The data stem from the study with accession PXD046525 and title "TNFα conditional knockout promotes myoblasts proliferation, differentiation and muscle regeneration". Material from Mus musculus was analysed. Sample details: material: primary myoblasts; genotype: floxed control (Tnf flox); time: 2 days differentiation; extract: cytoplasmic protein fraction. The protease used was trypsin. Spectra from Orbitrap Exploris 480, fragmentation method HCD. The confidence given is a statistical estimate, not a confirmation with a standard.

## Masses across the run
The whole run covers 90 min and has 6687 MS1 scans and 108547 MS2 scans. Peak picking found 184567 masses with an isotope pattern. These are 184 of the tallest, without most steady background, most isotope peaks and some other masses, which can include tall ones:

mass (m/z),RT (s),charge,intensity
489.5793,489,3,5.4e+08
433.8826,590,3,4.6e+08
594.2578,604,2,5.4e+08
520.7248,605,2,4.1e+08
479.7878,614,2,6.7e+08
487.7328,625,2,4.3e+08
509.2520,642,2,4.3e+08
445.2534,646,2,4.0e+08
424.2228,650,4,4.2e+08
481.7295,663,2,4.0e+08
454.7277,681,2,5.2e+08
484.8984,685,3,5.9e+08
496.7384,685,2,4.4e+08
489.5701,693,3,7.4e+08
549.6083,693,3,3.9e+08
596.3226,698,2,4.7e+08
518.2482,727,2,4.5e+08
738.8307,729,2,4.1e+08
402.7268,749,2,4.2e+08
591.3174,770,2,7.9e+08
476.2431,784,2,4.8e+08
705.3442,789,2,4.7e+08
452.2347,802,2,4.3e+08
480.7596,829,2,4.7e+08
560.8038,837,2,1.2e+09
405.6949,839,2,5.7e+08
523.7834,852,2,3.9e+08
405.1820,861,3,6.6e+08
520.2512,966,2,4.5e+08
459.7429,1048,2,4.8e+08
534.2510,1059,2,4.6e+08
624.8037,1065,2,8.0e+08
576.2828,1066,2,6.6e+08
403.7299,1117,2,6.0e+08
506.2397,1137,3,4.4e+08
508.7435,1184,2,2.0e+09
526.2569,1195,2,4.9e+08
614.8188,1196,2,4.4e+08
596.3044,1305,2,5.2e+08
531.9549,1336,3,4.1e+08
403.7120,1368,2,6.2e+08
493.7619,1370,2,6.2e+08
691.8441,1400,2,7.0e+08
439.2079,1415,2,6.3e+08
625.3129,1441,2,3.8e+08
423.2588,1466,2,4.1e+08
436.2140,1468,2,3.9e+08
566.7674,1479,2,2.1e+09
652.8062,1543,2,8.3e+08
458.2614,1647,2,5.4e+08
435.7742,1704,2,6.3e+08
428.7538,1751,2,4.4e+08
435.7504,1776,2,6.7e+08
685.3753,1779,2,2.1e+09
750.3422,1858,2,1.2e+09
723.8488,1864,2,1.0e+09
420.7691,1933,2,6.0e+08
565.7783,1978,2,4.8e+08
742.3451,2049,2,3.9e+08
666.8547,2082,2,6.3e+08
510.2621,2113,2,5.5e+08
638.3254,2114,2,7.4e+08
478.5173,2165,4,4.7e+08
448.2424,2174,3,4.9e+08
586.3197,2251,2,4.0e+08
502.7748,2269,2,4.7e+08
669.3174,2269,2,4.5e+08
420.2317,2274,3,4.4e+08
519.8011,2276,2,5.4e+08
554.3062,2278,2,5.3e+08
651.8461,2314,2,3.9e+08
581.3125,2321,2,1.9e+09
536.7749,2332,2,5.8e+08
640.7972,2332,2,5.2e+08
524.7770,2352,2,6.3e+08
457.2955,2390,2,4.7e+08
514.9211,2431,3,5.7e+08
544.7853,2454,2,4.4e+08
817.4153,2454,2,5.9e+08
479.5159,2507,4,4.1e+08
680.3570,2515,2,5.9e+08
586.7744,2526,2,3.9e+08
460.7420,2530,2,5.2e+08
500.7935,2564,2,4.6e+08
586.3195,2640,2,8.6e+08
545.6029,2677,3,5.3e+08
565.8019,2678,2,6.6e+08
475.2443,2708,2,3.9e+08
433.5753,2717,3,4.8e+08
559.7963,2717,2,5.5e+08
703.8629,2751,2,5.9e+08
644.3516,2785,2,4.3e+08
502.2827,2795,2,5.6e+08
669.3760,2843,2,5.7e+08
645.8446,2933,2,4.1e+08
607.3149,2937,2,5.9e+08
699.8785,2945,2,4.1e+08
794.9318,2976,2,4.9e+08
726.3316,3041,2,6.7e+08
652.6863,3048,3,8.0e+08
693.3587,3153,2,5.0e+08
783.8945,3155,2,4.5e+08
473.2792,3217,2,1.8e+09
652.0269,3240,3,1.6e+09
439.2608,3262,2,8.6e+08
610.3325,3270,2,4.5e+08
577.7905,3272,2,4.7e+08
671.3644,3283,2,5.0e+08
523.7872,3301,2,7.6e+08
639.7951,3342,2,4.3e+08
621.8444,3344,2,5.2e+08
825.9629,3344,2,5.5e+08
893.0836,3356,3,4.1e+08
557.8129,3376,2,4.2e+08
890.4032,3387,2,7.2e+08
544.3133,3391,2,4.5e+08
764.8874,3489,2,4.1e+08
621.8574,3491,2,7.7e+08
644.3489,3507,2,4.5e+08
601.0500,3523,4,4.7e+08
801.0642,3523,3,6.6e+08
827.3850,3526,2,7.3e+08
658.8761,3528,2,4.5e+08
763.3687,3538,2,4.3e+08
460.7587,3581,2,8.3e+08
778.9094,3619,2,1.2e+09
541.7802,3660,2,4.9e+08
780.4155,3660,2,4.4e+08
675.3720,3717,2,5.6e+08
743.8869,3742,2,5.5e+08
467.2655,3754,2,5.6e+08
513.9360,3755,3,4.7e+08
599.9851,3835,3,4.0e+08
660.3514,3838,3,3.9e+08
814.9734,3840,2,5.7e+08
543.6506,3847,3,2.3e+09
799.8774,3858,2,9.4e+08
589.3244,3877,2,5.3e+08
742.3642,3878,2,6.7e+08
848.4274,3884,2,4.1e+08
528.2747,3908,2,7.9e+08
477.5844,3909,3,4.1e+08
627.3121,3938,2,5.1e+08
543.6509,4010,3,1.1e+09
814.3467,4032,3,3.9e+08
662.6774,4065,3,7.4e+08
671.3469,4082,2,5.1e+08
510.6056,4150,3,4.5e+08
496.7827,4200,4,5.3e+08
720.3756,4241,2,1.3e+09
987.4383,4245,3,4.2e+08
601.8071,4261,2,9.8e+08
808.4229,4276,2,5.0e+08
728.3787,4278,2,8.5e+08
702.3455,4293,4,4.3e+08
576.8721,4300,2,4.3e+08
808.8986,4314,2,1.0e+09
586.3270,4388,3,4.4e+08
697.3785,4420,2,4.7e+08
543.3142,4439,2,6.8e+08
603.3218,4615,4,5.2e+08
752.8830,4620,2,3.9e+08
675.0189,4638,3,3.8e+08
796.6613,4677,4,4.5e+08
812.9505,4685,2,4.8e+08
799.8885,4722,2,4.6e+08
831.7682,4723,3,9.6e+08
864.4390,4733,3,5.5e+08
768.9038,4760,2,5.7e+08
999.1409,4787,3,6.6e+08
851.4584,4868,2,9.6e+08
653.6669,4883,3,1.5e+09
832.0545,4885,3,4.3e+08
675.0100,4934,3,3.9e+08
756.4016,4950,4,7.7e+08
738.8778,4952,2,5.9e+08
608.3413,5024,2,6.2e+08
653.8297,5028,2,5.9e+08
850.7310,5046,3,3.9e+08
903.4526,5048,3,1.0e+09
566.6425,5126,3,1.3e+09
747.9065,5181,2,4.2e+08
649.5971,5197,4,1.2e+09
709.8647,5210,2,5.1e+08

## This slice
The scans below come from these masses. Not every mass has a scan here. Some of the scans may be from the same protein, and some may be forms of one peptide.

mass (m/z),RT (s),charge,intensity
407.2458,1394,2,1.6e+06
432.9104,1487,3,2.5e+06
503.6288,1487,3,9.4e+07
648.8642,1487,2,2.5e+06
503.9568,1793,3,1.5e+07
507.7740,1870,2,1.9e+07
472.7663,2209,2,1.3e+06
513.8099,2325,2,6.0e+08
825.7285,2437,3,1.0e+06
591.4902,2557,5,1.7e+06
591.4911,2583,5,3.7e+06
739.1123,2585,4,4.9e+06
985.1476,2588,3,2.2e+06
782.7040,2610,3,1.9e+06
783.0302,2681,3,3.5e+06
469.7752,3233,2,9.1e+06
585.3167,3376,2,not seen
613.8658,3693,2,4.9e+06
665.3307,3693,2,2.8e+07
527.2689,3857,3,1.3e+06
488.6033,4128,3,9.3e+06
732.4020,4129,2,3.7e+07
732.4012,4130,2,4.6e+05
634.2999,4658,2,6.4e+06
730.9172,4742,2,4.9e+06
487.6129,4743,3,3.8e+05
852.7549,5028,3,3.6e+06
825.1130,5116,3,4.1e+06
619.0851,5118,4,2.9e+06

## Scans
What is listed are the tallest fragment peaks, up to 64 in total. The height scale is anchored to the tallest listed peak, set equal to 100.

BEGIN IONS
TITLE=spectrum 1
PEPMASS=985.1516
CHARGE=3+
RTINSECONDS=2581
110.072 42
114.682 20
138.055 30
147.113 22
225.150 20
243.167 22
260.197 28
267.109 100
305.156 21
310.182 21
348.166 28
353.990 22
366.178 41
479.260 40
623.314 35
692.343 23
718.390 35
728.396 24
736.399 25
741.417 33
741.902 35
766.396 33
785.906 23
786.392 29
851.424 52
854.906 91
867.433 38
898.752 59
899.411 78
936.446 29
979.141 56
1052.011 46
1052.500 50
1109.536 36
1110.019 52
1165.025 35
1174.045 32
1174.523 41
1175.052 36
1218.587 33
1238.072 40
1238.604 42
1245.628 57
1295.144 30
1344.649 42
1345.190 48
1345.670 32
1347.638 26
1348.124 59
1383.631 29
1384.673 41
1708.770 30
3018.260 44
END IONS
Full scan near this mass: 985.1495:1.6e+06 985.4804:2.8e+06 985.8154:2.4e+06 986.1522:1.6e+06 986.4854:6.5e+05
Ranked matches:
  HEVLKEN[Deamidated]GVTHPIDYHTTDYVDEIK (99%)
Fragment matches: imm H 110.072; y1 147.113; y2-NH3 243.167; y2 260.197; b2 267.109; b3-H2O 348.166; b3 366.178; b4 479.260; b11 2+ 623.314; b6-H2O 718.390; b13 2+ 728.396; b6 736.399; y6 766.396; b14 2+ 785.906; b7 851.424; y14 2+ 854.906; b15 2+ 867.433; precursor-H2O 3+ 979.141; y18 2+ 1052.011; y19 2+ 1109.536; y20-H2O 2+ 1165.025; y20 2+ 1174.045; y21 2+ 1238.072; b11 1245.628; b23 2+ 1347.638; y11 1383.631

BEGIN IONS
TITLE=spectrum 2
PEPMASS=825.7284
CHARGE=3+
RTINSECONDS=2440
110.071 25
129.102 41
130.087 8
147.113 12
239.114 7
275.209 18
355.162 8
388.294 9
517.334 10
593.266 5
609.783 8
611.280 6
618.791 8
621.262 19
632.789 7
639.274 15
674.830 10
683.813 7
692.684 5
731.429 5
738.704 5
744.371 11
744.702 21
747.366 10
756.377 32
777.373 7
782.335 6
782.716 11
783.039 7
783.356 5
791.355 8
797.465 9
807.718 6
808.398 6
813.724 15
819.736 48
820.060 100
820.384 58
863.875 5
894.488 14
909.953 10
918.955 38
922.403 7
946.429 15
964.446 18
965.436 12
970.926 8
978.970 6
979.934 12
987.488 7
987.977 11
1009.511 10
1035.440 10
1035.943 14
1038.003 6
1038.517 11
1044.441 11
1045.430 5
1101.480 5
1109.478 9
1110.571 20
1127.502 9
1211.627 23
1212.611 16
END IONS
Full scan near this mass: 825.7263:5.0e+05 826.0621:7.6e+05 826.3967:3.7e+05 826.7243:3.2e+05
Ranked matches:
  EN[Deamidated]GVTHPIDYHTTDYVDEIKK (95%)
Fragment matches: imm H 110.071; y1-H2O 129.102; y1-NH3 130.087; y1 147.113; internal-TH 239.114; y2 275.209; y3 388.294; y4 517.334; a6 611.280; b6-H2O 621.262; b11 2+ 632.789; b6 639.274; y11 2+ 674.830; y6 731.429; y19 3+ 744.371; y19 3+ 13C 744.702; y12-H2O 2+ 747.366; y12 2+ 756.377; b14-H2O 2+ 782.335; y20 3+ 782.716; b14 2+ 791.355; precursor-H2O 3+ 819.736; precursor-NH3 3+ 820.060; b15-H2O 2+ 863.875; y7 894.488; y15-H2O 2+ 909.953; y15 2+ 918.955; b16 2+ 922.403; b9-H2O 946.429; b9 964.446; b17-H2O 2+ 970.926; y16-NH3 2+ 978.970; b17 2+ 979.934; y16 2+ 987.488; y8 1009.511; b18-H2O 2+ 1035.440; b18-NH3 2+ 1035.943; y17 2+ 1038.003; b18 2+ 1044.441; b10-H2O 1109.478; y9 1110.571; b10 1127.502; y10 1211.627

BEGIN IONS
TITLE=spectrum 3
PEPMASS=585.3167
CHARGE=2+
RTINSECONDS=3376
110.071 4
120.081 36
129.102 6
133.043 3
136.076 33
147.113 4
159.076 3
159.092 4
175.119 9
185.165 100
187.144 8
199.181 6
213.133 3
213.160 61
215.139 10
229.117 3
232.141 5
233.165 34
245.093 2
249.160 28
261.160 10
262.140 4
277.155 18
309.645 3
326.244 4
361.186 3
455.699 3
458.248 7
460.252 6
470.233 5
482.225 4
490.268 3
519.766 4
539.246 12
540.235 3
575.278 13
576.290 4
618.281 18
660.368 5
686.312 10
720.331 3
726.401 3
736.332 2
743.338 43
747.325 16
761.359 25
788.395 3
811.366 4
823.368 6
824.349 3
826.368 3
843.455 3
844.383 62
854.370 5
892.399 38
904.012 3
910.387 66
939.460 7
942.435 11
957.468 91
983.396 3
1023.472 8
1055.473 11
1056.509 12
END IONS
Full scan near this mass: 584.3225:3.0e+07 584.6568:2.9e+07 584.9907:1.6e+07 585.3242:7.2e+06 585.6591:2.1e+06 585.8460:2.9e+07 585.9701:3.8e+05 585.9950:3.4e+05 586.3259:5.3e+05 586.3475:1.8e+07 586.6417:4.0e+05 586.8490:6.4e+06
Ranked matches:
  LVLTGFGGYDK (99%)
Fragment matches: imm F 120.081; y1-H2O 129.102; imm Y 136.076; y1 147.113; internal-TG 159.076; a2 185.165; internal-LT-CO 187.144; b2 213.160; internal-LT 215.139; y2 262.140; b3 326.244; y9-H2O 2+ 470.233; y4 482.225; y10-H2O 2+ 519.766; y5 539.246; y6 686.312; y7 743.338; y8-H2O 826.368; y8 844.383; y9-H2O 939.460; y9 957.468

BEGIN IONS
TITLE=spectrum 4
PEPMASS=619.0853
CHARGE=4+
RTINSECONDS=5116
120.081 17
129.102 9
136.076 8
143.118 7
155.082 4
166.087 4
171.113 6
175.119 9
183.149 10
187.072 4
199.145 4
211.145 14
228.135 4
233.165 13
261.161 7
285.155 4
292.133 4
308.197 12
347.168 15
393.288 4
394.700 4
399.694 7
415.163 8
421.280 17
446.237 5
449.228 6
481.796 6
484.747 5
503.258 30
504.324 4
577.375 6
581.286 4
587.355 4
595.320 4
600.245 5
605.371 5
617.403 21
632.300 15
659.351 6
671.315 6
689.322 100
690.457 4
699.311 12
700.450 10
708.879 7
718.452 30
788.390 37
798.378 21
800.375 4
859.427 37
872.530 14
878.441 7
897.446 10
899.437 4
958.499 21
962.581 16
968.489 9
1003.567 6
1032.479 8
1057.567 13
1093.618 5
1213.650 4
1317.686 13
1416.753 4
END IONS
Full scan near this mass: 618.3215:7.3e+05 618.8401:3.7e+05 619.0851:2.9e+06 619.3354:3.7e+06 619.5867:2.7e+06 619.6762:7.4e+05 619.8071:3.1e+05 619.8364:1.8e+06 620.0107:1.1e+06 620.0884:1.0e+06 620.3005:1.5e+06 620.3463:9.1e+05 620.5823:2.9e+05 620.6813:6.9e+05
Ranked matches:
  LPPLPVTPGMEGAGVVVAVGEGVGDR (98%)
Fragment matches: internal-VA-CO 143.118; internal-PG 155.082; internal-VA 171.113; y1 175.119; a2 183.149; internal-EG 187.072; internal-VV 199.145; b2 211.145; internal-AGV 228.135; internal-GAGV 285.155; b3 308.197; y3 347.168; a4 393.288; y8 2+ 394.700; internal-PGME 415.163; b4 421.280; y4 446.237; y5 503.258; b6 617.403; y6 632.300; y7-H2O 671.315; y7 689.322; a7 690.457; b7 718.452; y8 788.390; y9 859.427; b9 872.530; y19 2+ 878.441; y10 958.499; b10 1003.567; y11 1057.567; y13 1213.650; b14 1317.686; b15 1416.753

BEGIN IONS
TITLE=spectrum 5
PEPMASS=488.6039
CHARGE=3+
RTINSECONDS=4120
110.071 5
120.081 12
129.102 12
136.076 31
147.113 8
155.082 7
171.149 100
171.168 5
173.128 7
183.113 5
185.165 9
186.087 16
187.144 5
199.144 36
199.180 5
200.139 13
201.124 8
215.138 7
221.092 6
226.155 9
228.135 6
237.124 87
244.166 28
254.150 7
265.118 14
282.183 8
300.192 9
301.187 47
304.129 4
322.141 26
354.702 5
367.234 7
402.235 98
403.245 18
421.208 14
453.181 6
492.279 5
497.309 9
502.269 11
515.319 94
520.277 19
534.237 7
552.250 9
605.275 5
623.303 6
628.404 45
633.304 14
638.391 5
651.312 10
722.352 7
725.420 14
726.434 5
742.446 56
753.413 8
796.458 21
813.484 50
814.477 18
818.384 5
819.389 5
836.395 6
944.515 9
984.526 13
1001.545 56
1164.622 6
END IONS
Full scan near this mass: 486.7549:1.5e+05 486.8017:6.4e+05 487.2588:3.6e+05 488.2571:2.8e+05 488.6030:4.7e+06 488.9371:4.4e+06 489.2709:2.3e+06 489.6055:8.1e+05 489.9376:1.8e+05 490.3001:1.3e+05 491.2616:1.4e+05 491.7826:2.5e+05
Ranked matches:
  VVTYGMANLLTGPK (99%)
Fragment matches: y1-H2O 129.102; imm Y 136.076; y1 147.113; internal-GP 155.082; a2 171.149; internal-VT-CO 173.128; internal-VT-H2O 183.113; internal-AN 186.087; internal-LT-CO 187.144; b2 199.144; internal-NL-CO 200.139; internal-VT 201.124; internal-LT 215.138; internal-YG 221.092; y2-H2O 226.155; internal-NL 228.135; internal-TY-CO 237.124; y2 244.166; internal-TY 265.118; b3-H2O 282.183; b3 300.192; y3 301.187; internal-TYG-H2O 304.129; internal-TYG 322.141; y4 402.235; internal-VTYG 421.208; internal-TYGM 453.181; a5 492.279; y5-H2O 497.309; b5-H2O 502.269; y5 515.319; b5 520.277; y6 628.404; b6-H2O 633.304; b6 651.312; b7 722.352; y7-NH3 725.420; y7 742.446; y8-NH3 796.458; y8 813.484; b8-H2O 818.384; b8-H2O 13C 819.389; b8 836.395; y10-NH3 984.526; y10 1001.545

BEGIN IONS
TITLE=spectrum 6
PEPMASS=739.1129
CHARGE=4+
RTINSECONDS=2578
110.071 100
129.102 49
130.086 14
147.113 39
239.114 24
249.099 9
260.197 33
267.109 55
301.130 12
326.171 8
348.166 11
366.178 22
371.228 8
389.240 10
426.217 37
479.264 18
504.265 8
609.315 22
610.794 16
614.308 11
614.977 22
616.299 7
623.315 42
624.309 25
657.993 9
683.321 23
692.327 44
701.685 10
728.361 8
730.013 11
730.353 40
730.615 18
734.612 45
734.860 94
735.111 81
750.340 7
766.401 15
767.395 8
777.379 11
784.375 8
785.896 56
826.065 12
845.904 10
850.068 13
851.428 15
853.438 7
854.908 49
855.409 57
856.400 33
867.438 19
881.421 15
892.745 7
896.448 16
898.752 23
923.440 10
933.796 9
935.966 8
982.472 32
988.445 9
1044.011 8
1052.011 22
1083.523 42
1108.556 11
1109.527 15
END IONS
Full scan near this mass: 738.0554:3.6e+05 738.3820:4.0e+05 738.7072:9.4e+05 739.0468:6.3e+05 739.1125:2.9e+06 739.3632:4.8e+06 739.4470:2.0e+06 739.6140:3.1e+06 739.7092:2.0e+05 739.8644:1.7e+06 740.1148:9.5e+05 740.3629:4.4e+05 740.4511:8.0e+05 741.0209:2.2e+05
Same neutral mass as scan 1, in a different charge state and at about the same time. The peaks in common include that scan's b14 2+, b15 2+, y1, y2, y6, y14 2+, y18 2+ and y19 2+.
Ranked matches:
  HEVLKEN[Deamidated]GVTHPIDYHTTDYVDEIK (98%)
Fragment matches: imm H 110.071; y1-H2O 129.102; y1-NH3 130.086; y1 147.113; a2 239.114; b2-H2O 249.099; y2 260.197; b2 267.109; internal-YH 301.130; internal-PID 326.171; b3-H2O 348.166; b3 366.178; y3-H2O 371.228; y3 389.240; b7 2+ 426.217; b4 479.264; y4 504.265; y10 2+ 610.794; b11-H2O 2+ 614.308; b11 2+ 623.315; b16 3+ 624.309; b17 3+ 657.993; y11-H2O 2+ 683.321; y11 2+ 692.327; b19 3+ 730.013; precursor-H2O 4+ 734.612; precursor-NH3 4+ 734.860; precursor-NH3 4+ 13C 735.111; y6 766.401; b14-NH3 2+ 777.379; b20 3+ 784.375; b14 2+ 785.896; y14-H2O 2+ 845.904; b7 851.428; y14 2+ 854.908; y14 2+ 13C 855.409; b15 2+ 867.438; y7 881.421; y23 3+ 896.448; b23 3+ 898.752; y15 2+ 923.440; b16 2+ 935.966; y8 982.472; y18 2+ 1052.011; y9 1083.523; b10 1108.556; y19 2+ 1109.527

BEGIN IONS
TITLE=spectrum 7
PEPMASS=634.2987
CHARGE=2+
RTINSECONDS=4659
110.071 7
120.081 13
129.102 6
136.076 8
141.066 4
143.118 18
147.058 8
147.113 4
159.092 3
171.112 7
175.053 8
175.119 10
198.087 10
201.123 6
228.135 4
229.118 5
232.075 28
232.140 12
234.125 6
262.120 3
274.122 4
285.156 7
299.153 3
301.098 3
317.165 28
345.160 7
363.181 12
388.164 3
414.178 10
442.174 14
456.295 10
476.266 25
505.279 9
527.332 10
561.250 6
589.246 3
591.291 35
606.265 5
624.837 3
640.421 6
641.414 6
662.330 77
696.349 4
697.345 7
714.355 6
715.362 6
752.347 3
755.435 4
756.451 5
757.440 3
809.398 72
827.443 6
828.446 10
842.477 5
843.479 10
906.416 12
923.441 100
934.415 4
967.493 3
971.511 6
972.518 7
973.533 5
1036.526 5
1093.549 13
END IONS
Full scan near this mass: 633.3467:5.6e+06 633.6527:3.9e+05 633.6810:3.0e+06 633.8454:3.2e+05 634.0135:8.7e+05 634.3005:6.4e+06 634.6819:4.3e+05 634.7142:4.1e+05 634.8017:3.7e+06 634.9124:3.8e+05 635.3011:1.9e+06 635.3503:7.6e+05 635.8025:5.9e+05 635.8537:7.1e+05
Ranked matches:
  ACGLNFADLMGR (99%)
Fragment matches: imm F 120.081; internal-GL-CO 143.118; a2 147.058; internal-GL 171.112; b2 175.053; y1 175.119; internal-DL-CO 201.123; internal-LN 228.135; internal-DL 229.118; b3 232.075; y2 232.140; internal-NF-CO 234.125; internal-NF 262.120; internal-CGL 274.122; internal-GLN 285.156; a4 317.165; b4 345.160; y3 363.181; internal-CGLN 388.164; b5-NH3 442.174; y4 476.266; b6-NH3 589.246; y5 591.291; b6 606.265; y6 662.330; y7 809.398; y8-NH3 906.416; y8 923.441; y9 1036.526; y10 1093.549

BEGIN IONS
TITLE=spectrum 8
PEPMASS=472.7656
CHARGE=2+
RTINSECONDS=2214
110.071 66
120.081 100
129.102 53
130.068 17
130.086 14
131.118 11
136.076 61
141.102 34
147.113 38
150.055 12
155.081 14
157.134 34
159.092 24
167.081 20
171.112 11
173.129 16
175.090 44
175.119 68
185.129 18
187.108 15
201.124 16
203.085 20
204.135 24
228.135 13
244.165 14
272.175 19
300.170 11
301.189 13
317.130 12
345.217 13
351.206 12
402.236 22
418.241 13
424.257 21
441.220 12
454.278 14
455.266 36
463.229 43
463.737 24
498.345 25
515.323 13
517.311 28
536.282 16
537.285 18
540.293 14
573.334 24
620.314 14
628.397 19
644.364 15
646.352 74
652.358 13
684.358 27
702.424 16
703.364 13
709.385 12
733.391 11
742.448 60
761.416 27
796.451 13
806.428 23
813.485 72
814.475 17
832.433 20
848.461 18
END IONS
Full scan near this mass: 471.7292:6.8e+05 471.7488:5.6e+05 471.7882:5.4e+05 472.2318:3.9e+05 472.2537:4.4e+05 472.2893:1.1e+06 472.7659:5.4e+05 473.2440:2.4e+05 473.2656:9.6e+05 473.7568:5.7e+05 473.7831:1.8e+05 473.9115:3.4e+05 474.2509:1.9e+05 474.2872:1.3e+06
Compared with scan 5, this peptide measures about 519.27 Da lighter. Shared peaks include scan 5's y1, y2, y3, y4, y5, y6, y7 and y8. Moved by the same mass: that scan's b7 to 203.085 (b2 here), b8 to 317.130 (b3 here).
Ranked matches:
  MANLLTGPK (99%)
Fragment matches: y1-H2O 129.102; y1-NH3 130.086; y1 147.113; a2 175.090; b2 203.085; y2 244.165; y3 301.189; b3 317.130; y4 402.236; y5 515.323; y6 628.397; y7 742.448; y8-NH3 796.451; y8 813.485

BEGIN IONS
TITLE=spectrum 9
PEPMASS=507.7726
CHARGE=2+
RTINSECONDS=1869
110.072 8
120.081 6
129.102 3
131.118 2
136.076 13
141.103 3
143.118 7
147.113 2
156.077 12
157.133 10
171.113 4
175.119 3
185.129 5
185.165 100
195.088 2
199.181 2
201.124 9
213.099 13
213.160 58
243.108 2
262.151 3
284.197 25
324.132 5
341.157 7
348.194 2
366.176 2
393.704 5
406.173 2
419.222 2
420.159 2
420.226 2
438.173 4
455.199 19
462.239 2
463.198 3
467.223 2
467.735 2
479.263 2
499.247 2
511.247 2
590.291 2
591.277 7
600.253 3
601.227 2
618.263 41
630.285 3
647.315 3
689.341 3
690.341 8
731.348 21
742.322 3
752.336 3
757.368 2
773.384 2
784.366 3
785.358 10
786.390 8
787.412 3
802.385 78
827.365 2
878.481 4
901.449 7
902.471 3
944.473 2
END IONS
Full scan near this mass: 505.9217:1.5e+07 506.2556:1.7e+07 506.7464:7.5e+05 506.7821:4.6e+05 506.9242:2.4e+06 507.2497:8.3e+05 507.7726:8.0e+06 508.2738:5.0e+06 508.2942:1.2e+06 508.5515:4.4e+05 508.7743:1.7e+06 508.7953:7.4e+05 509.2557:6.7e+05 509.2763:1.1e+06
Ranked matches:
  LVALYNQGH (99%)
Fragment matches: imm H 110.072; imm Y 136.076; internal-VA-CO 143.118; y1 156.077; internal-AL-CO 157.133; internal-VA 171.113; internal-AL 185.129; a2 185.165; y2-H2O 195.088; y2 213.099; b2 213.160; internal-NQ 243.108; b3 284.197; y3-NH3 324.132; y3 341.157; internal-ALY 348.194; y6 2+ 366.176; internal-YNQ 406.173; y4-NH3 438.173; y4 455.199; y5 618.263; y6 731.348; y7-NH3 785.358; y7 802.385; y8 901.449

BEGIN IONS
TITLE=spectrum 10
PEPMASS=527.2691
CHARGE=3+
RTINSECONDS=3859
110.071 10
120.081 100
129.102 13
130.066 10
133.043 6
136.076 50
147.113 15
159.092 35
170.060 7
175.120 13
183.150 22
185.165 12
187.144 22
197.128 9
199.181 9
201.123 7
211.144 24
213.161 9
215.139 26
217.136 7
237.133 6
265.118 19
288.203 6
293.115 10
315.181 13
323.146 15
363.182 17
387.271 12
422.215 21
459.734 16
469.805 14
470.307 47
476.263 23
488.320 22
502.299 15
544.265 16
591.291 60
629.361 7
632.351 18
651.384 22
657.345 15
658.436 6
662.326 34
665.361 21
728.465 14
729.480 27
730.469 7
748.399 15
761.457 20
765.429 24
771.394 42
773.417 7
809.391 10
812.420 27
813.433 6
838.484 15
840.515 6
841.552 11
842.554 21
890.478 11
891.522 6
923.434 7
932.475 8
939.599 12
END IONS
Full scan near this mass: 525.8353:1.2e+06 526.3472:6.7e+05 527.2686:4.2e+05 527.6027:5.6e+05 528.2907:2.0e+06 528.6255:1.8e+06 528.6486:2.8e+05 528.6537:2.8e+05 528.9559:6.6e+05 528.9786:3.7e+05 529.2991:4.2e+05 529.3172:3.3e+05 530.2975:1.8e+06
Relative to scan 7, the neutral mass is about 312.20 Da heavier. Recurring here: that scan's y1, y3, y4, y5, y6, y7 and y8. Shifted by that mass: scan 7's b3 to 544.265 (b5 here).
Ranked matches:
  VRAC[Carbamidomethyl]GLNFADLMGR (99%)
Fragment matches: b2-NH3 2+ 120.081; imm C(cam) 133.043; y1 175.120; y3 363.182; b8 2+ 459.734; y4 476.263; b5 544.265; y5 591.291; b6 657.345; y6 662.326; b7 771.394; y7 809.391; y8 923.434

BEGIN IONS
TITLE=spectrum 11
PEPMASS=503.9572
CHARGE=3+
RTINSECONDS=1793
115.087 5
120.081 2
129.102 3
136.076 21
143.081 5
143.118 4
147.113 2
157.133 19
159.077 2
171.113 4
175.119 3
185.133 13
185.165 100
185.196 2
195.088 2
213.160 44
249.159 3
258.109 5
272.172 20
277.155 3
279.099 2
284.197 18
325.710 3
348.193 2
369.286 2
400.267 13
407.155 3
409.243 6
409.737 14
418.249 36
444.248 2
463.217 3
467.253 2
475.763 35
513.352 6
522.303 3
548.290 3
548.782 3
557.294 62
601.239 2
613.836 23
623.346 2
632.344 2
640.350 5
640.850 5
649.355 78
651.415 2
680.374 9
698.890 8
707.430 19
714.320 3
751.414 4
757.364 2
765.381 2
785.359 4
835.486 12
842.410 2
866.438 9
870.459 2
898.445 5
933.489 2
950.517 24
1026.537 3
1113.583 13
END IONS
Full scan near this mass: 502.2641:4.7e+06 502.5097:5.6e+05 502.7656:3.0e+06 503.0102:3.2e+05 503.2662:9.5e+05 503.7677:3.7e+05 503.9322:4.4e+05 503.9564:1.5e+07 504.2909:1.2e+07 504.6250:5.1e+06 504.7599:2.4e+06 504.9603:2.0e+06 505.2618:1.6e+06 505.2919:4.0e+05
Against scan 9, this peptide measures about 495.32 Da heavier. The peaks in common include scan 9's b2 and b3. Moved by the same mass, divided by the ion's charge: scan 9's y4 to 950.517 (y8 here), y5 to 1113.583 (y9 here), y6 2+ to 613.836 (y10 2+ here).
Ranked matches:
  LVALYN[Deamidated]QGHIKPR (99%)
Fragment matches: imm Y 136.076; internal-VA-CO 143.118; internal-VA 171.113; y1 175.119; a2 185.165; internal-GH 195.088; b2 213.160; internal-LY-CO 249.159; y2 272.172; internal-LY 277.155; internal-YN[Deamidated] 279.099; b3 284.197; y5 2+ 325.710; internal-ALY 348.193; y3 400.267; internal-YN[Deamidated]Q 407.155; y7-NH3 2+ 409.737; y7 2+ 418.249; internal-ALYN[Deamidated] 463.217; y8-NH3 2+ 467.253; y8 2+ 475.763; y4 513.352; y9-NH3 2+ 548.782; y9 2+ 557.294; y10 2+ 613.836; y11 2+ 649.355; y12 2+ 698.890; y6 707.430; y7 835.486; y8-NH3 933.489; y8 950.517; y9 1113.583

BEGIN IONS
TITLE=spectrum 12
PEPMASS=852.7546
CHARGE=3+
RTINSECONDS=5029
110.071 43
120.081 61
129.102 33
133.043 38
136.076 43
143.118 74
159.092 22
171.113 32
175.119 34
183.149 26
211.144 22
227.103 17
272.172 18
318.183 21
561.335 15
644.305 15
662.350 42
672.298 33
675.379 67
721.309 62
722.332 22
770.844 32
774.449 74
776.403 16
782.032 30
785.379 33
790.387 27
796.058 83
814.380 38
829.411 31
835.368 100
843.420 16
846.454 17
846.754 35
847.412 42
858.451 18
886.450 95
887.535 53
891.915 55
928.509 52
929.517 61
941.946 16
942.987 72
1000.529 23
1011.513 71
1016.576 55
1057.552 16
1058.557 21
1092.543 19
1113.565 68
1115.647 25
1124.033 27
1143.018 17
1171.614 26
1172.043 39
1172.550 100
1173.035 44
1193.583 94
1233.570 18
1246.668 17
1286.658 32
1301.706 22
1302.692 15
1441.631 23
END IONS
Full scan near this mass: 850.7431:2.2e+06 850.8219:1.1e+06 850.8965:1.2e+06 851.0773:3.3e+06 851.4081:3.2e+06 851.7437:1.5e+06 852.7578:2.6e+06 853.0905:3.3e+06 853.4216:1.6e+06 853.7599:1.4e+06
Ranked matches:
  AVC[Carbamidomethyl]GFHLGYLDGEVELVNSVVTR + a sodium ion in place of a proton (+21.982 Da) (site open) (90%)
Fragment matches: imm H 110.071; imm F 120.081; imm C(cam) 133.043; imm Y 136.076; a2 143.118; b2 171.113; y1 175.119; y5 561.335; y12 2+ 662.350; b6 672.298; y6 675.379; b13 2+ 721.309; b14 2+ 770.844; y7 774.449; y14 2+ 776.403; b7 785.379; y21 3+ 796.058; b15 2+ 835.368; precursor-H2O 3+ 846.754; y16 2+ 886.450; y8 887.535; b16 2+ 891.915; y17 2+ 942.987; y18 2+ 1011.513; y9 1016.576; y20 2+ 1113.565; y10 1115.647; y21 2+ 1193.583; b11 1233.570; b13 1441.631

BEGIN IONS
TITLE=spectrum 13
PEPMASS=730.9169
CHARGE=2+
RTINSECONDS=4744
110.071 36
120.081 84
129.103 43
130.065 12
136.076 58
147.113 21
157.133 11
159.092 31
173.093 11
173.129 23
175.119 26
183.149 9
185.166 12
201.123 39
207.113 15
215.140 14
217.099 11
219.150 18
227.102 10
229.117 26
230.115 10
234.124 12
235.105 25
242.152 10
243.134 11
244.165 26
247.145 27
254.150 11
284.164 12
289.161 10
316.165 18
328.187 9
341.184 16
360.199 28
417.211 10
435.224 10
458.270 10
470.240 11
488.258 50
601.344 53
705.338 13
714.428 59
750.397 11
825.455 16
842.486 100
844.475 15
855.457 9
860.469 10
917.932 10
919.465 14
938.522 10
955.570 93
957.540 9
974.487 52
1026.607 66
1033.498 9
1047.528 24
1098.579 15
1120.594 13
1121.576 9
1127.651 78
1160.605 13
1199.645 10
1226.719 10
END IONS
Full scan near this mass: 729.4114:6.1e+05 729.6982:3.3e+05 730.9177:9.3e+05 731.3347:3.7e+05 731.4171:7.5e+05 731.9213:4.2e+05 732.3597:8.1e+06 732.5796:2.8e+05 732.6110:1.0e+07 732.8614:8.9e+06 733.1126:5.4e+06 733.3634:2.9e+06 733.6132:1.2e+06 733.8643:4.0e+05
Ranked matches:
  FSVTALQLLQANR (99%)
Fragment matches: imm F 120.081; internal-TA 173.093; internal-VT-CO 173.129; y1 175.119; internal-VT 201.123; a2 207.113; b2-H2O 217.099; b2 235.105; internal-LQ 242.152; y2 289.161; b3-H2O 316.165; y3 360.199; b4-H2O 417.211; b4 435.224; y4 488.258; y5 601.344; y6 714.428; y7-NH3 825.455; y7 842.486; y8 955.570; y9 1026.607; y10 1127.651; y11 1226.719

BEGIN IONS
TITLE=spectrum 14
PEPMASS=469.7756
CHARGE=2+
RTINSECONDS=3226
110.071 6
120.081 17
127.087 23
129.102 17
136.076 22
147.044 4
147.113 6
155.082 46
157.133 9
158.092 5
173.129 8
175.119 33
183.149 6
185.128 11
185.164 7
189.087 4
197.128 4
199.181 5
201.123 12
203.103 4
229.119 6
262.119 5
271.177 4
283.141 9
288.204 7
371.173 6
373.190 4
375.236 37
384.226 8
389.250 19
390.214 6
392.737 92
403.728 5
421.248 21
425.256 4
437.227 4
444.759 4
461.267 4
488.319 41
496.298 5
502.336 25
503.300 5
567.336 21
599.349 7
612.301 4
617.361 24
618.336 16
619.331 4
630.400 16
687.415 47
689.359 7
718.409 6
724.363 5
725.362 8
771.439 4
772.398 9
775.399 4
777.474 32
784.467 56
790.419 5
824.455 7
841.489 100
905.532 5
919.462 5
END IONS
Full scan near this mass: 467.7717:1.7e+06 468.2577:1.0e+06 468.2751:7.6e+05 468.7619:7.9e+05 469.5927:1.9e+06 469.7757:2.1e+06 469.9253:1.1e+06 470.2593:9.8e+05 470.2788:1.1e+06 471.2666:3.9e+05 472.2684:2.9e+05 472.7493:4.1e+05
Ranked matches:
  PGPGQLTLR (99%)
Fragment matches: a2 127.087; b2 155.082; y1-NH3 158.092; y1 175.119; y2-NH3 271.177; internal-PGQ 283.141; y2 288.204; y7-NH3 2+ 384.226; y3 389.250; y7 2+ 392.737; y8 2+ 421.248; y4 502.336; y5 630.400; y6 687.415; y7 784.467; y8-NH3 824.455; y8 841.489

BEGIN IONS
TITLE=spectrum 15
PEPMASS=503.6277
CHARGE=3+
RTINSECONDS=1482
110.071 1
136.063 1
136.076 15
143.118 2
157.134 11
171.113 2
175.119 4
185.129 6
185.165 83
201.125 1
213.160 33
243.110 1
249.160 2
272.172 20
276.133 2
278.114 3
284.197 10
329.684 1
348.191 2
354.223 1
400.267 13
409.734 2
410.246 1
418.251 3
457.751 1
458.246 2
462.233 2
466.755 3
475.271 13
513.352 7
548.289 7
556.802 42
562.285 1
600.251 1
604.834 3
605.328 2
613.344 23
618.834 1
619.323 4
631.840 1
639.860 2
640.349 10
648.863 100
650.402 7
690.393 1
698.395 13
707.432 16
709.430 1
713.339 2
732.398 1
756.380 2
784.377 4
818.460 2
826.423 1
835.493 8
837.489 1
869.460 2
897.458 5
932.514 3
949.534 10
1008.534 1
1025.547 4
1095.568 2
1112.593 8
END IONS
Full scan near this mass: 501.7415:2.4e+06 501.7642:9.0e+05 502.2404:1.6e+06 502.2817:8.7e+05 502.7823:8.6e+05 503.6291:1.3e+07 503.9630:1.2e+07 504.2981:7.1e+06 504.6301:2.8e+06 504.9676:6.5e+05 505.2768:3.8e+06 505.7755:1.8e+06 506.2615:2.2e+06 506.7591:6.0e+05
Relative to scan 11, this peptide measures about 0.99 Da lighter. Recurring here: scan 11's b3, y1, y2, y3, y4, y6, y7 and y7 2+. Shifted by that mass, divided by the ion's charge: that scan's y8 to 949.534, y8 2+ to 475.271, y9 to 1112.593, y9 2+ to 556.802, y10 2+ to 613.344.
Ranked matches:
  LVALYNQGHIKPR (99%)
Fragment matches: imm H 110.071; imm Y 136.076; internal-VA-CO 143.118; internal-AL-CO 157.134; internal-VA 171.113; y1 175.119; internal-AL 185.129; a2 185.165; b2 213.160; internal-NQ 243.110; y2 272.172; internal-YN 278.114; b3 284.197; internal-ALY 348.191; y6 2+ 354.223; y3 400.267; y7-NH3 2+ 409.734; y7 2+ 418.251; internal-ALYN 462.233; y8-NH3 2+ 466.755; y8 2+ 475.271; y4 513.352; y9-NH3 2+ 548.289; y9 2+ 556.802; y10-NH3 2+ 604.834; y10 2+ 613.344; y11-NH3 2+ 640.349; y11 2+ 648.863; y12 2+ 698.395; y6 707.432; y7-NH3 818.460; y7 835.493; y8-NH3 932.514; y8 949.534; y9-NH3 1095.568; y9 1112.593

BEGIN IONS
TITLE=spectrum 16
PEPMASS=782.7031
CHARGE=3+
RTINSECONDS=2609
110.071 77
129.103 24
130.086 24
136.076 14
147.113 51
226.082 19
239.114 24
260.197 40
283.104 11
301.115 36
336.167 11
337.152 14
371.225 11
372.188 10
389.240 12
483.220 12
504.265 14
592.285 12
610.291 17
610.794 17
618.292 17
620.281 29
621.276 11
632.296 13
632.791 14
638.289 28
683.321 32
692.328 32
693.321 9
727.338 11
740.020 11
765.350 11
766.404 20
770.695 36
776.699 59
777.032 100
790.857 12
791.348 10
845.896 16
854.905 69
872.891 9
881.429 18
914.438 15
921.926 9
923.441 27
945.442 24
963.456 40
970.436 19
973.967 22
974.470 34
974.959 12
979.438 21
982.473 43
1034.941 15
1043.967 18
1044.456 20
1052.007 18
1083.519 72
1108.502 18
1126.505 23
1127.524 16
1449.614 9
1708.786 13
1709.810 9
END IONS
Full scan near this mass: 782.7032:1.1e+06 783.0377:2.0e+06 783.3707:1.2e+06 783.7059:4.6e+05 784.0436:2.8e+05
Compared with scan 6, this peptide measures about 607.34 Da lighter. The peaks in common include that scan's y7, y8, y9, y10 2+, y11 2+, y14 2+, y15 2+ and y18 2+. Moved by the same mass, divided by the ion's charge: that scan's b16 2+ to 632.296 (b11 2+ here).
Ranked matches:
  ENGVTHPIDYHTTDYVDEIK (99%)
Fragment matches: imm H 110.071; y1-H2O 129.103; y1-NH3 130.086; imm Y 136.076; y1 147.113; b2-H2O 226.082; internal-TH 239.114; y2 260.197; b3-H2O 283.104; b3 301.115; internal-THP 336.167; y3-H2O 371.225; internal-NGVT 372.188; y3 389.240; b5-H2O 483.220; y4 504.265; y10 2+ 610.794; b6-H2O 620.281; b11 2+ 632.296; b6 638.289; y11-H2O 2+ 683.321; y11 2+ 692.328; internal-PIDYHT 727.338; y6 766.404; precursor-H2O 3+ 776.699; precursor-NH3 3+ 777.032; b14 2+ 790.857; y14-H2O 2+ 845.896; y14 2+ 854.905; y7 881.429; y15-H2O 2+ 914.438; b16 2+ 921.926; y15 2+ 923.441; b9-H2O 945.442; b9 963.456; b17-H2O 2+ 970.436; y16 2+ 973.967; y16 2+ 13C 974.470; b17 2+ 979.438; y8 982.473; b18-H2O 2+ 1034.941; b18 2+ 1043.967; y18 2+ 1052.007; y9 1083.519; b10-H2O 1108.502; b10 1126.505; y14 1708.786

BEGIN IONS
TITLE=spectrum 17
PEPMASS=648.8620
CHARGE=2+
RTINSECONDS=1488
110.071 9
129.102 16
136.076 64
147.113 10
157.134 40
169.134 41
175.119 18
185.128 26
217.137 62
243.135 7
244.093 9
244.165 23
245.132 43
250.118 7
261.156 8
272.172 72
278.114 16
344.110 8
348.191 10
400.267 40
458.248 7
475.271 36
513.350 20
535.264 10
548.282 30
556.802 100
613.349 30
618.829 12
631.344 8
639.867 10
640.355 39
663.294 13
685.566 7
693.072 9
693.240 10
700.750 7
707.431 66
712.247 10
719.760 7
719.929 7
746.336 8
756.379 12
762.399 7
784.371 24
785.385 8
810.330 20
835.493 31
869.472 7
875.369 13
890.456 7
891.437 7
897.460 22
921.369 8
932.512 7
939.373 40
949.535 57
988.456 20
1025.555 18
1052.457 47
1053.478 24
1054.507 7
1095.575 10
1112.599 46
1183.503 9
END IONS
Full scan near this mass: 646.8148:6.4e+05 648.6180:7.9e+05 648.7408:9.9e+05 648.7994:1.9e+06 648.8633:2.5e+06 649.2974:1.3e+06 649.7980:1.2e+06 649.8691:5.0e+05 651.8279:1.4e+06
Relative to scan 15, this peptide measures about 212.15 Da lighter. The two peak together, so the shorter may have broken off the longer in the ion source. Shared peaks include scan 15's y4, y6, y7, y8, y8 2+, y9, y9 2+ and y10 2+.
Ranked matches:
  ALYNQGHIKPR (99%)
Fragment matches: imm H 110.071; imm Y 136.076; a2 157.134; y1 175.119; b2 185.128; internal-YN-CO 250.118; y2 272.172; internal-YN 278.114; b3 348.191; y3 400.267; y8 2+ 475.271; y4 513.350; y9 2+ 556.802; y10 2+ 613.349; precursor-NH3 2+ 640.355; y6 707.431; a7 756.379; b7 784.371; y7 835.493; b8 897.460; y8-NH3 932.512; y8 949.535; b9 1025.555; y9-NH3 1095.575; y9 1112.599

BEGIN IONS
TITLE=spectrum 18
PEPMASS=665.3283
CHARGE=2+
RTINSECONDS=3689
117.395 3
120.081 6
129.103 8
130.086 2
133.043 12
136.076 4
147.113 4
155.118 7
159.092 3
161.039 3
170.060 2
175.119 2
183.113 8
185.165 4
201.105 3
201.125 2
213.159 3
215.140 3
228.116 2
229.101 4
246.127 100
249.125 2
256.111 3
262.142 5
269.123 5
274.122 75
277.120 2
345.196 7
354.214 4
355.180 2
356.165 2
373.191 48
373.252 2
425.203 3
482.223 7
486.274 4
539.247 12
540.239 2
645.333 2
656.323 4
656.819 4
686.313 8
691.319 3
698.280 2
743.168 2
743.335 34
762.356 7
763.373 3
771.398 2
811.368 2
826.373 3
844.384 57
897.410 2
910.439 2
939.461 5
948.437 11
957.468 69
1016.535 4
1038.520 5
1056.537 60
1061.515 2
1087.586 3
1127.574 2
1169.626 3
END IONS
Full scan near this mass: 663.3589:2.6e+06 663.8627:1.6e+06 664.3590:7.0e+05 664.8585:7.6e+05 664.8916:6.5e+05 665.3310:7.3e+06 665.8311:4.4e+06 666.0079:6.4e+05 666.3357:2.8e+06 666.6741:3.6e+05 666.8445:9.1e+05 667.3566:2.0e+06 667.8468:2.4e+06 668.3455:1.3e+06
Compared with scan 3, the neutral mass is about 160.02 Da heavier. Recurring here: that scan's y1, y2, y4, y5, y6, y7, y8 and y9. Moved by the same mass: that scan's b2 to 373.191 (b3 here), b3 to 486.274 (b4 here).
Ranked matches:
  C[Carbamidomethyl]LVLTGFGGYDK (99%)
Fragment matches: imm F 120.081; y1-H2O 129.103; y1-NH3 130.086; a1 133.043; imm Y 136.076; y1 147.113; internal-LV-CO 185.165; internal-LV 213.159; internal-LT 215.140; a2 246.127; b2-H2O 256.111; y2 262.142; b2 274.122; a3 345.196; b3-H2O 355.180; b3 373.191; y3 425.203; y4 482.223; b4 486.274; y5 539.247; precursor-H2O 2+ 656.323; precursor-NH3 2+ 656.819; y6 686.313; y7 743.335; y8-H2O 826.373; y8 844.384; y9-H2O 939.461; y9 957.468; y10-H2O 1038.520; y10 1056.537; y11 1169.626

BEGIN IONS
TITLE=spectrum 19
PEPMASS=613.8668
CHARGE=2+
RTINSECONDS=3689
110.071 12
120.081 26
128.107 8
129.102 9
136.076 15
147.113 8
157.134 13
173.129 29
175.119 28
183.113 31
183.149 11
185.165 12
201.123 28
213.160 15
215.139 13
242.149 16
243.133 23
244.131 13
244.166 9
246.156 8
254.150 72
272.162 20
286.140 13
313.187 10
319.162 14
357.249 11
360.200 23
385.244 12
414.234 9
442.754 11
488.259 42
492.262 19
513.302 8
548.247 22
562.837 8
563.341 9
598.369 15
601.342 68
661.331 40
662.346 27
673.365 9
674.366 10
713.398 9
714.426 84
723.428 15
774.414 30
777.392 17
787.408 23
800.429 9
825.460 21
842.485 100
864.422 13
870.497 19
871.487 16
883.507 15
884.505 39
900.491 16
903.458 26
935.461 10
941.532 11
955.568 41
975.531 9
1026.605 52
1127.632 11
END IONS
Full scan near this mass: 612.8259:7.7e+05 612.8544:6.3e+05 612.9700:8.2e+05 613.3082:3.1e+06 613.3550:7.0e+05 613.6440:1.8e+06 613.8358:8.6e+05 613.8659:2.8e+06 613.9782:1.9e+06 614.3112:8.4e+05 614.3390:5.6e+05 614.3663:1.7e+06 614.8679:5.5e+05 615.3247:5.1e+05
Against scan 13, the neutral mass is about 234.10 Da lighter. The peaks in common include that scan's y1, y3, y4, y5, y6, y7, y8 and y9. Moved by the same mass: scan 13's b4 to 201.123 (b2 here).
Ranked matches:
  VTALQLLQANR (99%)
Fragment matches: a2 173.129; y1 175.119; b2-H2O 183.113; b2 201.123; internal-LQ 242.149; a3 244.166; b3-H2O 254.150; b3 272.162; internal-ALQ 313.187; a4 357.249; y3 360.200; b4 385.244; internal-TALQ 414.234; y4 488.259; b5 513.302; y5 601.342; y6 714.426; y7-NH3 825.460; y7 842.485; y8 955.568; y9 1026.605

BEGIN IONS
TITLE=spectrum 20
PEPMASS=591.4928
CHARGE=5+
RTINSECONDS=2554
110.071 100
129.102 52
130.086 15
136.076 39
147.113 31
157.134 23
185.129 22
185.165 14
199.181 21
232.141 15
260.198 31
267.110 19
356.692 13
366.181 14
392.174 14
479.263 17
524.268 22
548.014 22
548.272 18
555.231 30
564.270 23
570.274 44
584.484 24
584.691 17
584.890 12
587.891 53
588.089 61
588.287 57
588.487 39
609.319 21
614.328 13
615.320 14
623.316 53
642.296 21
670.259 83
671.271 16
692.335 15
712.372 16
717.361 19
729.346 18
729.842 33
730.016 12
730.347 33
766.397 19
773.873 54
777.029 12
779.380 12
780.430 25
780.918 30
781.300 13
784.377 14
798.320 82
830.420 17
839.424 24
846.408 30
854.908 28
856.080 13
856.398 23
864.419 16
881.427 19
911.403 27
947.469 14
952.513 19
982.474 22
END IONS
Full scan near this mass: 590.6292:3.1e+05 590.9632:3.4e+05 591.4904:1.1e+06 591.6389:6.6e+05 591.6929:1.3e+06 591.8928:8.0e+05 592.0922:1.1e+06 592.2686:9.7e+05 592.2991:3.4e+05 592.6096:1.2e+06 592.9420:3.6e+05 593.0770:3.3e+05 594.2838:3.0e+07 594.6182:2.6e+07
The same neutral mass as scan 6, in a different charge state and at about the same time. The peaks in common include that scan's b19 3+, b20 3+, y1, y2, y6, y7, y8 and y14 2+.
Ranked matches:
  HEVLKEN[Deamidated]GVTHPIDYHTTDYVDEIK (80%)
Fragment matches: imm H 110.071; y1-H2O 129.102; y1-NH3 130.086; imm Y 136.076; y1 147.113; y2 260.198; b2 267.110; b3 366.181; b4 479.263; b14 3+ 524.268; y14 3+ 570.274; precursor-H2O 5+ 587.891; precursor-NH3 5+ 588.089; precursor-NH3 5+ 13C 588.287; precursor-NH3 5+ 13C2 588.487; b11 2+ 623.316; b19 3+ 730.016; y6 766.397; b20 3+ 784.377; y14 2+ 854.908; y7 881.427; y8 982.474

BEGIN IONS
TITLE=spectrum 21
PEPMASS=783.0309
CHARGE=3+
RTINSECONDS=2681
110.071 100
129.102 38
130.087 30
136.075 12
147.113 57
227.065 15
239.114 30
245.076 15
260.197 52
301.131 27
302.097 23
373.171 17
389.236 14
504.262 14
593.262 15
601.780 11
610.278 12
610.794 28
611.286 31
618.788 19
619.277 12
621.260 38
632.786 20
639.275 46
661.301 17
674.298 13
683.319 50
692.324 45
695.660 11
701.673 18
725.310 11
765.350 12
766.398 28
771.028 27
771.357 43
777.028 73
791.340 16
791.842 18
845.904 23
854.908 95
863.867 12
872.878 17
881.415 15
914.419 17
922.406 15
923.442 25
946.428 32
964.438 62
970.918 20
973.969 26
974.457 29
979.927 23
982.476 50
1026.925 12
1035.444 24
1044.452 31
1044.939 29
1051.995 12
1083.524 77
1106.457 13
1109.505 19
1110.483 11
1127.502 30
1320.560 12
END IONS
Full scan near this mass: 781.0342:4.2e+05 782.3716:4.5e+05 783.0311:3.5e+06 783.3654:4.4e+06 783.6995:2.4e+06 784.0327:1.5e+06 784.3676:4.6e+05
Compared with scan 16, the neutral mass is about 0.98 Da heavier. The peaks in common include that scan's y8, y9, y10 2+, y11 2+, y14 2+, y15 2+, y16 2+ and y18 2+. Moved by the same mass, divided by the ion's charge: scan 16's b3 to 302.097, b6 to 639.275, b9 to 964.438, b10 to 1127.502, b11 2+ to 632.786.
Ranked matches:
  EN[Deamidated]GVTHPIDYHTTDYVDEIK (95%)
Fragment matches: imm H 110.071; y1-H2O 129.102; y1-NH3 130.087; imm Y 136.075; y1 147.113; b2-H2O 227.065; internal-TH 239.114; b2 245.076; y2 260.197; internal-YH 301.131; b3 302.097; internal-N[Deamidated]GVT 373.171; y3 389.236; y4 504.262; y10-H2O 2+ 601.780; y10 2+ 610.794; b6-H2O 621.260; b11 2+ 632.786; b6 639.275; b12-H2O 2+ 674.298; b12 2+ 683.319; y11 2+ 692.324; y18 3+ 701.673; b13-NH3 2+ 725.310; y6 766.398; precursor-H2O 3+ 777.028; b14 2+ 791.340; b14 2+ 13C 791.842; y14-H2O 2+ 845.904; y14 2+ 854.908; b15-H2O 2+ 863.867; b15 2+ 872.878; y7 881.415; y15-H2O 2+ 914.419; b16 2+ 922.406; y15 2+ 923.442; b9-H2O 946.428; b9 964.438; b17-H2O 2+ 970.918; y16 2+ 973.969; b17 2+ 979.927; y8 982.476; b18-H2O 2+ 1035.444; b18 2+ 1044.452; y18 2+ 1051.995; y9 1083.524; y19 2+ 1109.505; b10-NH3 1110.483; b10 1127.502

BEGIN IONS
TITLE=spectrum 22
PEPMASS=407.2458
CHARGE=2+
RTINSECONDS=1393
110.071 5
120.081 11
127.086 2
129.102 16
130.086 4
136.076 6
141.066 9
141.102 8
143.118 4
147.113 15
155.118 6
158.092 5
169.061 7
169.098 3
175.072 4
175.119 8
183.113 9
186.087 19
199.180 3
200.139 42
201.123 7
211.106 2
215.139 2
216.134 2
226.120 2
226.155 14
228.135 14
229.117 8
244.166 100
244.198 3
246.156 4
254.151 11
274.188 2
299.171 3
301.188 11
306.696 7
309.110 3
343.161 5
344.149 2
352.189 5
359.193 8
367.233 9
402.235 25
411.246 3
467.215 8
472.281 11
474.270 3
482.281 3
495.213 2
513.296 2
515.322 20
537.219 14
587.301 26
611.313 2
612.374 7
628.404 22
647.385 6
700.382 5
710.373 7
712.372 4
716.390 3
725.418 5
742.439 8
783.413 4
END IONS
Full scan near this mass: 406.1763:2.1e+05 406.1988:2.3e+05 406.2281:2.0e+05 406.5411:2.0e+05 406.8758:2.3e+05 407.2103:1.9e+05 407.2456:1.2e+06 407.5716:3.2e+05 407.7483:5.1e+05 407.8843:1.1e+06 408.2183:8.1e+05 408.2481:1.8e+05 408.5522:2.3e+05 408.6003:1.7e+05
Compared with scan 8, this peptide measures about 131.04 Da lighter. Recurring here: that scan's y1, y2, y3, y4, y5, y6 and y7. Shifted by that mass: that scan's b3 to 186.087 (b2 here).
Ranked matches:
  ANLLTGPK (99%)
Fragment matches: y1-H2O 129.102; y1-NH3 130.086; y1 147.113; a2 158.092; b2-NH3 169.061; b2 186.087; internal-NL-CO 200.139; internal-LT 215.139; y2-H2O 226.155; internal-NL 228.135; y2 244.166; b3 299.171; y3 301.188; y4 402.235; y5 515.322; y6 628.404; y7-NH3 725.418; y7 742.439

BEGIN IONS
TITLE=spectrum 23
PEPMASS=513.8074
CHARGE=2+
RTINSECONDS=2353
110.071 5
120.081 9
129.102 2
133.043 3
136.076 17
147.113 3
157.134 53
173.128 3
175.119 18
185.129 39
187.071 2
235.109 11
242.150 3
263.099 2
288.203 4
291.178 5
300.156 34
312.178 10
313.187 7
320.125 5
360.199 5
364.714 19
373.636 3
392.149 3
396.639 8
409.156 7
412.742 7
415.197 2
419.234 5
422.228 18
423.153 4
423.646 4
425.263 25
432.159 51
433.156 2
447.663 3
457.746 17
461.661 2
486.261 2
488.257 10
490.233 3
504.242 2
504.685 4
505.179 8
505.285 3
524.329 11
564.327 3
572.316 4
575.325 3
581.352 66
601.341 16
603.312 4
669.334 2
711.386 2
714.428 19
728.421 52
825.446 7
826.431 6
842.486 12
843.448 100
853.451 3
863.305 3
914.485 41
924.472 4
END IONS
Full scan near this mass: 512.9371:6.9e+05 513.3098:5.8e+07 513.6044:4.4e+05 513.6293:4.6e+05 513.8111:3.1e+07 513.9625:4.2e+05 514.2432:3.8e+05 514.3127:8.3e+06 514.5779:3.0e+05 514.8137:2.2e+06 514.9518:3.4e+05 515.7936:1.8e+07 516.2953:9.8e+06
Relative to scan 19, this peptide measures about 200.12 Da lighter. Recurring here: scan 19's y1, y3, y4, y5, y6 and y7. Moved by the same mass: that scan's b4 to 185.129 (b2 here), b5 to 313.187 (b3 here).
Ranked matches:
  ALQLLQANR (99%)
Fragment matches: a2 157.134; y1 175.119; b2 185.129; b3 313.187; y3 360.199; y4 488.257; y5 601.341; y6 714.428; y7 842.486

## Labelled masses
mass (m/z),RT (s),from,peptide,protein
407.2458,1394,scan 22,ANLLTGPK,Vat1
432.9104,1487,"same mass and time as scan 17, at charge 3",ALYNQGHIKPR,Vat1
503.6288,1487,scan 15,LVALYNQGHIKPR,Vat1
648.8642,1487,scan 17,ALYNQGHIKPR,Vat1
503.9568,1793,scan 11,LVALYN[Deamidated]QGHIKPR,Vat1
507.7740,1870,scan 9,LVALYNQGH,Vat1
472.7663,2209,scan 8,MANLLTGPK,Vat1
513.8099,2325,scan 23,ALQLLQANR,Vat1
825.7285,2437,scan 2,EN[Deamidated]GVTHPIDYHTTDYVDEIKK,Vat1
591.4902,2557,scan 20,HEVLKEN[Deamidated]GVTHPIDYHTTDYVDEIK (uncertain),"Vat1, if the peptide is right"
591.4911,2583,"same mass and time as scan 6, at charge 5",HEVLKEN[Deamidated]GVTHPIDYHTTDYVDEIK,Vat1
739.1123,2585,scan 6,HEVLKEN[Deamidated]GVTHPIDYHTTDYVDEIK,Vat1
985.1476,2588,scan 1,HEVLKEN[Deamidated]GVTHPIDYHTTDYVDEIK,Vat1
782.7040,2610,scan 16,ENGVTHPIDYHTTDYVDEIK,Vat1
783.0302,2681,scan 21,EN[Deamidated]GVTHPIDYHTTDYVDEIK,Vat1
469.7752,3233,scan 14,PGPGQLTLR,Vat1
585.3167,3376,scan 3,LVLTGFGGYDK,Vat1
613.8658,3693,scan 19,VTALQLLQANR,Vat1
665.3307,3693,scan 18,C[Carbamidomethyl]LVLTGFGGYDK,Vat1
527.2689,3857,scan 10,VRAC[Carbamidomethyl]GLNFADLMGR,Vat1
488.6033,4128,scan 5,VVTYGMANLLTGPK,Vat1
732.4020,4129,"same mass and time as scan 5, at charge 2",VVTYGMANLLTGPK,Vat1
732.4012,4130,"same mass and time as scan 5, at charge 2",VVTYGMANLLTGPK,Vat1
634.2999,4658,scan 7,ACGLNFADLMGR,Vat1
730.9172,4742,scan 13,FSVTALQLLQANR,Vat1
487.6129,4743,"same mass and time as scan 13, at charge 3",FSVTALQLLQANR,Vat1
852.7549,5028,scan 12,"AVC[Carbamidomethyl]GFHLGYLDGEVELVNSVVTR and a sodium ion in place of a proton (+21.982 Da), position not fixed by the fragments",Vat1
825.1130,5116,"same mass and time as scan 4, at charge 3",LPPLPVTPGMEGAGVVVAVGEGVGDR,Vat1
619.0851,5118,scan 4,LPPLPVTPGMEGAGVVVAVGEGVGDR,Vat1

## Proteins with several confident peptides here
- Scans 1, 2, 3, 4, 5, 6, 7, 8, 9, 10, 11, 12, 13, 14, 15, 16, 17, 18, 19, 21, 22 and 23: 19 peptides of Synaptic vesicle membrane protein VAT-1 homolog (Vat1, Q62465). These scans cover residues 63-74, 87-109, 116-141, 239-264, 295-308 and 322-370 of its 406 residues. Scan 20 may belong here too.